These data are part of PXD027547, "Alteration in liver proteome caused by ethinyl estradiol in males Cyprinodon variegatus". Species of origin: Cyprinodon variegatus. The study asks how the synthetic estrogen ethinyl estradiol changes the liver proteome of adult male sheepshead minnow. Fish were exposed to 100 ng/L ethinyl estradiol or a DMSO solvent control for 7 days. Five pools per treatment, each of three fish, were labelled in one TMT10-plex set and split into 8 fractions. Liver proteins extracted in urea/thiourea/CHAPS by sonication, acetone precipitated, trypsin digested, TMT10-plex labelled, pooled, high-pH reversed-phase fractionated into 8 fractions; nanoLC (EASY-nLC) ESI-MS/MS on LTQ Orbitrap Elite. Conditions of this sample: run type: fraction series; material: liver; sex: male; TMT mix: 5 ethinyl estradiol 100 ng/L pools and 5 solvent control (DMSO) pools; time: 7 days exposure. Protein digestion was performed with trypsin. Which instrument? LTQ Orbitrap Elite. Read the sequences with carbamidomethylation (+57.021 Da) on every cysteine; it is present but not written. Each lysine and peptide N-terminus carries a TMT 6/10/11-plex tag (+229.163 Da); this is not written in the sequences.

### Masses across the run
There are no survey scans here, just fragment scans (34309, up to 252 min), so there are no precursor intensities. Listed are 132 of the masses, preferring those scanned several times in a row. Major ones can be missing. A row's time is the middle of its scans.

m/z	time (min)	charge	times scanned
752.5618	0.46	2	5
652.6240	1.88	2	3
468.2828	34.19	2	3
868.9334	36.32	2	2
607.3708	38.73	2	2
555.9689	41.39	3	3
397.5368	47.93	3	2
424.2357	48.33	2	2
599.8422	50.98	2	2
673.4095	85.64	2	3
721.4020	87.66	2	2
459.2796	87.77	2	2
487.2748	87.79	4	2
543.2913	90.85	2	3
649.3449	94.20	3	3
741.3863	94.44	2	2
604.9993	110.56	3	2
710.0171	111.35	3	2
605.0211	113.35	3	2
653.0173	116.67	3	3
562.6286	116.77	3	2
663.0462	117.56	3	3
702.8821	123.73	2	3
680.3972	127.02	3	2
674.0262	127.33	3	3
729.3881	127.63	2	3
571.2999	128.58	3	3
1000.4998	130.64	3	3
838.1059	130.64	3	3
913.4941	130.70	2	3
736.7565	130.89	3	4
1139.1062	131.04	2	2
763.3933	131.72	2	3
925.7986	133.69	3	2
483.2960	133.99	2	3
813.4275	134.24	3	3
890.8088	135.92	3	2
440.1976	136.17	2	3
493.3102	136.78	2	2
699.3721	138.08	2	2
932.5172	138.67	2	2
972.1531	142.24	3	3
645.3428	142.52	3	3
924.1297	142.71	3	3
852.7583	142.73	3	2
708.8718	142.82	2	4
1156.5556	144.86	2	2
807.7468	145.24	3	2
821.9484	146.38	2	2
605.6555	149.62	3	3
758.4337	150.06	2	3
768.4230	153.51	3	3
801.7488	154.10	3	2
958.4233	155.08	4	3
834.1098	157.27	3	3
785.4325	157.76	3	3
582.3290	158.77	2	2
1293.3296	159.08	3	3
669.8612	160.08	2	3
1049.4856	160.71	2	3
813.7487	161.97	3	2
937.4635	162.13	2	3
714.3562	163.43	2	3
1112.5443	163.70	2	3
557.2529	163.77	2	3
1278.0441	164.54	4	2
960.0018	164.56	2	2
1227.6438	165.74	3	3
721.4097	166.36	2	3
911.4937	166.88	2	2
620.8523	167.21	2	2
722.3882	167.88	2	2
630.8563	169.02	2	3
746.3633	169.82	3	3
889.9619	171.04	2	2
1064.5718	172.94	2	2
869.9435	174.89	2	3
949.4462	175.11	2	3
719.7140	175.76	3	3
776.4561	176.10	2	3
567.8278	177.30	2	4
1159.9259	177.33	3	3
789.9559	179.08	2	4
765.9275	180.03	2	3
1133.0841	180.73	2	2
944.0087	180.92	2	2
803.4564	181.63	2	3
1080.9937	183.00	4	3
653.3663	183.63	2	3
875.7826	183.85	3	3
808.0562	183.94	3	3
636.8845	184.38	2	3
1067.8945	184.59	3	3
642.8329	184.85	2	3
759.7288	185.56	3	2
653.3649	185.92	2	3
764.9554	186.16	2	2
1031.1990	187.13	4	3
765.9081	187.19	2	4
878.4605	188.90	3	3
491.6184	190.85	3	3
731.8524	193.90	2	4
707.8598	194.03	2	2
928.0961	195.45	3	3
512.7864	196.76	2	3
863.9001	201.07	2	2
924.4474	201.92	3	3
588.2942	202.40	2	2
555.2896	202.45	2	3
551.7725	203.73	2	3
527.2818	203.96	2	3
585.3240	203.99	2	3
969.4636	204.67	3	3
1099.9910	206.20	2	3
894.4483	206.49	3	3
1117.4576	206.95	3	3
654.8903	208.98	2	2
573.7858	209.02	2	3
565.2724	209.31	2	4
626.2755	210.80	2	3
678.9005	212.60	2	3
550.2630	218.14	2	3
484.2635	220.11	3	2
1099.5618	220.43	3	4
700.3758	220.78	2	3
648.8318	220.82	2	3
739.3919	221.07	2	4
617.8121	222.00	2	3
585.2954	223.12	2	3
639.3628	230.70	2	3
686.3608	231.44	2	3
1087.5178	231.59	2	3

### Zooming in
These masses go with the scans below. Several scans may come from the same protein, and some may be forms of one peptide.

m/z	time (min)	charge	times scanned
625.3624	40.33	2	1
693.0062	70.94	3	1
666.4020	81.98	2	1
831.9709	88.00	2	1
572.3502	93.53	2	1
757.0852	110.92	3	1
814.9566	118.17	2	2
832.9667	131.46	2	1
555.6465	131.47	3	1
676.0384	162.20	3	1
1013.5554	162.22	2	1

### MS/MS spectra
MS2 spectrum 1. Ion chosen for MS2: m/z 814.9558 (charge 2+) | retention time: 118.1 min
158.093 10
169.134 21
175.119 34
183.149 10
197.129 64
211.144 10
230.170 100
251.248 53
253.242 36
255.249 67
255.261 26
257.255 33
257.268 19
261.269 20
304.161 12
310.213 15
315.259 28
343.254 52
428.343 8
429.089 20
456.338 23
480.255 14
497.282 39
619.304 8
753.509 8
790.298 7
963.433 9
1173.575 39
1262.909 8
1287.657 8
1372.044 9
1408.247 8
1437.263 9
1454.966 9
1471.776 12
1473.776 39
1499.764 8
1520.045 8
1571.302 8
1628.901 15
Putative peptide: LLPLSQESVEER
Chance of being right: 0.99
Next best: -
Peak annotations:
158.093 → y1-NH3
175.119 → y1
230.170 → tag ion
304.161 → y2
315.259 → a1
343.254 → b1
428.343 → a2
456.338 → b2
619.304 → y5
753.509 → b5
963.433 → y8
1173.575 → y10
1628.901 → p

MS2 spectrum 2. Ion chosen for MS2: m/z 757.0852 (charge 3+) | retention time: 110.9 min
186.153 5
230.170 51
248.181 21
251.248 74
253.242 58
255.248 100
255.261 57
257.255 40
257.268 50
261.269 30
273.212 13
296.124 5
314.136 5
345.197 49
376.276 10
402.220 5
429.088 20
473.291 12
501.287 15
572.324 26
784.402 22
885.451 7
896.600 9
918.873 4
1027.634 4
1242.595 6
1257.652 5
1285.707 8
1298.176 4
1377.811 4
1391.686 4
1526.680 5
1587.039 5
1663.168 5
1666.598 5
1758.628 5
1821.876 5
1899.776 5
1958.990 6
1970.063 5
Putative peptide: N[Deamidated]GVAPDTVEEMYKK
Chance of being right: 0.99
Next best: -
Peak annotations:
230.170 → tag ion
296.124 → internal PDT-H2O
314.136 → internal PDT
345.197 → b1
376.276 → y1
402.220 → b2
473.291 → a3
501.287 → b3
572.324 → b4
784.402 → b6
885.451 → b7
896.600 → y3
1027.634 → y4
1242.595 → b10
1285.707 → y6

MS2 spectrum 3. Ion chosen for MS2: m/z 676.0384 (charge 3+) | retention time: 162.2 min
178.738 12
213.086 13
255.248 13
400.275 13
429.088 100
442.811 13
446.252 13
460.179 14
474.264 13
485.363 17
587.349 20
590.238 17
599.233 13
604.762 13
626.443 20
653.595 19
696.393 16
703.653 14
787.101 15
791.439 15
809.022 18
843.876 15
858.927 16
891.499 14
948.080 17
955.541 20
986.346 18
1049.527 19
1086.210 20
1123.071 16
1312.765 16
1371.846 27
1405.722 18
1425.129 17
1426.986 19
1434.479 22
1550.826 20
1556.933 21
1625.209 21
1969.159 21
Putative peptide: IGIIGGSGLDDPDILEGR
Chance of being right: 0.60
Next best: -
Peak annotations:
400.275 → b2
474.264 → y4
485.363 → a3
587.349 → y5
626.443 → b4

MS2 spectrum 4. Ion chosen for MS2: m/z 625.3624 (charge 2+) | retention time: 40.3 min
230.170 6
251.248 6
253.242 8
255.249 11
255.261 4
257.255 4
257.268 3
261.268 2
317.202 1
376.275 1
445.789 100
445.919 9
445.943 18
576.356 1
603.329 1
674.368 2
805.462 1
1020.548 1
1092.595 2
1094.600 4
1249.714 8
Putative peptide: SQGTAAEK
Chance of being right: 0.90
Next best: -
Peak annotations:
230.170 → tag ion
317.202 → b1
376.275 → y1
576.356 → y3
603.329 → b4
674.368 → b5
805.462 → y6
1249.714 → p

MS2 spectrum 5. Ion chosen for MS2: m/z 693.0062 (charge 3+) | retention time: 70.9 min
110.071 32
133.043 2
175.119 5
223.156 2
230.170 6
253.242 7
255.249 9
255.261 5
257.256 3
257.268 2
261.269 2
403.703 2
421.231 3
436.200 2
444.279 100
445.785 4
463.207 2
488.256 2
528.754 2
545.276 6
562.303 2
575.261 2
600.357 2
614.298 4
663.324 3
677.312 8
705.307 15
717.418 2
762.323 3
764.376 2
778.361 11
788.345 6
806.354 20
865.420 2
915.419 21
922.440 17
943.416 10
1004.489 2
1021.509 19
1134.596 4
Putative peptide: EEGCTHLVGTTACGSLR
Chance of being right: 0.99
Next best: -
Peak annotations:
110.071 → H immonium
133.043 → C(cam) immonium
175.119 → y1
230.170 → tag ion
463.207 → b6-H2O^2+
488.256 → b2
528.754 → b7^2+
545.276 → b3
575.261 → y5-NH3
663.324 → y6
677.312 → a4
705.307 → b4
764.376 → y7
778.361 → a5
788.345 → b5-H2O
806.354 → b5
865.420 → y8
915.419 → a6
922.440 → y9
943.416 → b6
1004.489 → y10-NH3
1021.509 → y10
1134.596 → y11

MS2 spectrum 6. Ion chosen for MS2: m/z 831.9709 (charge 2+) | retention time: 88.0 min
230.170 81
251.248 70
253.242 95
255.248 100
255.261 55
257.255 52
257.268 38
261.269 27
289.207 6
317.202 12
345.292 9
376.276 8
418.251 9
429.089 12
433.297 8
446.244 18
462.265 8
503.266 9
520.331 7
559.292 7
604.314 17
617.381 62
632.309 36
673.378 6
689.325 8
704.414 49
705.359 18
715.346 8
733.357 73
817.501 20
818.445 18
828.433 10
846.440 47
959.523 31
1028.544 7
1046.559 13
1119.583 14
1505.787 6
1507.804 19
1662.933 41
Putative peptide: SEGETIISPSGK
Chance of being right: 0.99
Next best: -
Peak annotations:
230.170 → tag ion
289.207 → a1
317.202 → b1
376.276 → y1
418.251 → a2
433.297 → y2
446.244 → b2
503.266 → b3
520.331 → y3
604.314 → a4
617.381 → y4
632.309 → b4
704.414 → y5
705.359 → a5
715.346 → b5-H2O
733.357 → b5
817.501 → y6
818.445 → a6
828.433 → b6-H2O
846.440 → b6
959.523 → b7
1028.544 → b8-H2O
1046.559 → b8
1662.933 → p

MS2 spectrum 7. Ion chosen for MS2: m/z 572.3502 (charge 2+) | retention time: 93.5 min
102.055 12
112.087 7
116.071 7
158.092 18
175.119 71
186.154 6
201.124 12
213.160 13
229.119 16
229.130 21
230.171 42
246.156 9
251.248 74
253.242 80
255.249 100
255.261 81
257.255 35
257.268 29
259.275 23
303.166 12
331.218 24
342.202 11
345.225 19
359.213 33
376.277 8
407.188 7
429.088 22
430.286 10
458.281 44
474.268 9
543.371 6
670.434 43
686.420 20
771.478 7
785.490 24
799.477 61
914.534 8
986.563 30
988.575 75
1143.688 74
Putative peptide: EVLVEVAR
Chance of being right: 0.99
Next best: -
Peak annotations:
102.055 → E immonium
112.087 → R-NH3 immonium
158.092 → y1-NH3
175.119 → y1
229.130 → y2-NH3
230.171 → tag ion
246.156 → y2
331.218 → a1
342.202 → internal LVE
345.225 → y3
359.213 → b1
430.286 → a2
458.281 → b2
474.268 → y4
543.371 → a3
670.434 → b4
686.420 → y6
771.478 → a5
785.490 → y7
799.477 → b5
1143.688 → p

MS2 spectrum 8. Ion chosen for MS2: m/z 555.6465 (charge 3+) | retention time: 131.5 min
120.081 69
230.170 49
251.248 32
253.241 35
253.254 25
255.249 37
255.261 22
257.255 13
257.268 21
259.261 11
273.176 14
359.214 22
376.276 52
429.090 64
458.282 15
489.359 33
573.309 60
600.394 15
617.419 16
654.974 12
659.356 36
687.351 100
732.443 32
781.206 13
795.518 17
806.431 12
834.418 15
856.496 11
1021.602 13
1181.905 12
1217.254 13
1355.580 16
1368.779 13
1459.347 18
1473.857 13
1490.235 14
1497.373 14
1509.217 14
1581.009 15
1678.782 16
Putative peptide: EVDNFVDQLK
Chance of being right: 0.99
Next best: -
Peak annotations:
120.081 → F immonium
230.170 → tag ion
359.214 → b1
376.276 → y1
458.282 → b2
489.359 → y2
573.309 → b3
600.394 → y3-NH3
617.419 → y3
659.356 → a4
687.351 → b4
732.443 → y4
834.418 → b5

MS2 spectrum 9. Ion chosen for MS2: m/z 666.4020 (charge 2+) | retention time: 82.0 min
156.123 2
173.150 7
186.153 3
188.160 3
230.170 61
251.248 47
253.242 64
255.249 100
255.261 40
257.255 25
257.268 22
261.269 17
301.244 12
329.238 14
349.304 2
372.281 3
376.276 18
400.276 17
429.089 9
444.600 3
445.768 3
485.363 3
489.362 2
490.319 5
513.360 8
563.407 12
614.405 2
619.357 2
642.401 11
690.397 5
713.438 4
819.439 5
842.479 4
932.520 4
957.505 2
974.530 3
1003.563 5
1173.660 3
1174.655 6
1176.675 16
Putative peptide: VALEAENK
Chance of being right: 0.99
Next best: -
Peak annotations:
230.170 → tag ion
301.244 → a1
329.238 → b1
372.281 → a2
376.276 → y1
400.276 → b2
485.363 → a3
490.319 → y2
513.360 → b3
614.405 → a4
619.357 → y3
642.401 → b4
690.397 → y4
713.438 → b5
819.439 → y5
842.479 → b6
932.520 → y6
1003.563 → y7

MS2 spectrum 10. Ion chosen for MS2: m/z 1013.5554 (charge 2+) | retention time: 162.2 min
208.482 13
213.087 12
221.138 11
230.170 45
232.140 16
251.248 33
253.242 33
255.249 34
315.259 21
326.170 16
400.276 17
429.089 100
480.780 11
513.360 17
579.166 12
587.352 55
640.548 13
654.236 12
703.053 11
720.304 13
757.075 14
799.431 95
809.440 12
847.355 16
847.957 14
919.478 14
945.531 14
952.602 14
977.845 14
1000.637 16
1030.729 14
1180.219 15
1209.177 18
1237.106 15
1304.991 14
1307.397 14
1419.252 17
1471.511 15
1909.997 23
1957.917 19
Putative peptide: IGIIGGSGLDDPDILEGR
Chance of being right: 0.90
Next best: -
Peak annotations:
230.170 → tag ion
232.140 → y2
315.259 → a1
326.170 → internal PDI
400.276 → b2
513.360 → b3
587.352 → y5
799.431 → y7

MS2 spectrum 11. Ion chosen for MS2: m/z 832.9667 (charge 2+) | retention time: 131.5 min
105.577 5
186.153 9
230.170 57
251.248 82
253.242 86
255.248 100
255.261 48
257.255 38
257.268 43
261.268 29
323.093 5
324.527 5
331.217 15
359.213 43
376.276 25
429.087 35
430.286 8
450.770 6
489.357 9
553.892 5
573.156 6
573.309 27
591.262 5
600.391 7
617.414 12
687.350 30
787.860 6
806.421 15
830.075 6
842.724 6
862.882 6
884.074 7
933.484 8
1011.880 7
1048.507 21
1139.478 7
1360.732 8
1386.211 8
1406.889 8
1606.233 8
The same neutral mass as scan 8, at another charge and at about the same time. The peaks in common include that scan's b1, b3, b4, y1, y2 and y3.
Putative peptide: EVDNFVDQLK
Chance of being right: 0.99
Next best: -
Peak annotations:
230.170 → tag ion
331.217 → a1
359.213 → b1
376.276 → y1
430.286 → a2
489.357 → y2
573.309 → b3
600.391 → y3-NH3
617.414 → y3
687.350 → b4
933.484 → b6
1048.507 → b7

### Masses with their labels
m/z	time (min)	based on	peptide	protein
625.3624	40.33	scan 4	SQGTAAEK	Nuclear pore complex protein Nup93 (A0A3Q2FRY8)
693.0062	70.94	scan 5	EEGCTHLVGTTACGSLR	MTAP
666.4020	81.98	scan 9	VALEAENK	Nuclear pore complex protein Nup93 (A0A3Q2FRY8)
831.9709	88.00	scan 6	SEGETIISPSGK	Coatomer subunit delta (A0A3Q2CR23)
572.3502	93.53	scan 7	EVLVEVAR	MTAP
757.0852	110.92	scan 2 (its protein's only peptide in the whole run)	N[Deamidated]GVAPDTVEEMYKK	RPL5 (rests on one peptide)
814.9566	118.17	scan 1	LLPLSQESVEER	Nuclear pore complex protein Nup93 (A0A3Q2FRY8)
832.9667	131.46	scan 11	EVDNFVDQLK	Coatomer subunit delta (A0A3Q2CR23)
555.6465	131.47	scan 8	EVDNFVDQLK	Coatomer subunit delta (A0A3Q2CR23)
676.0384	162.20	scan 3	IGIIGGSGLDDPDILEGR (uncertain)	MTAP, if the peptide is right
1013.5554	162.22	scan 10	IGIIGGSGLDDPDILEGR	MTAP

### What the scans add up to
- Scans 1, 4 and 9: 3 peptides of Nuclear pore complex protein Nup93 (A0A3Q2FRY8). These scans cover residues 613-620, 677-684 and 720-731 of its 820 residues.
- Scans 5, 7 and 10: 3 peptides of S-methyl-5'-thioadenosine phosphorylase (MTAP, A0A3Q2G5P3). These scans cover residues 9-26, 80-96 and 147-154 of its 280 residues. Scan 3 may belong here too.
- Scans 6, 8 and 11: 2 peptides of Coatomer subunit delta (A0A3Q2CR23). These scans cover residues 232-253 of its 508 residues.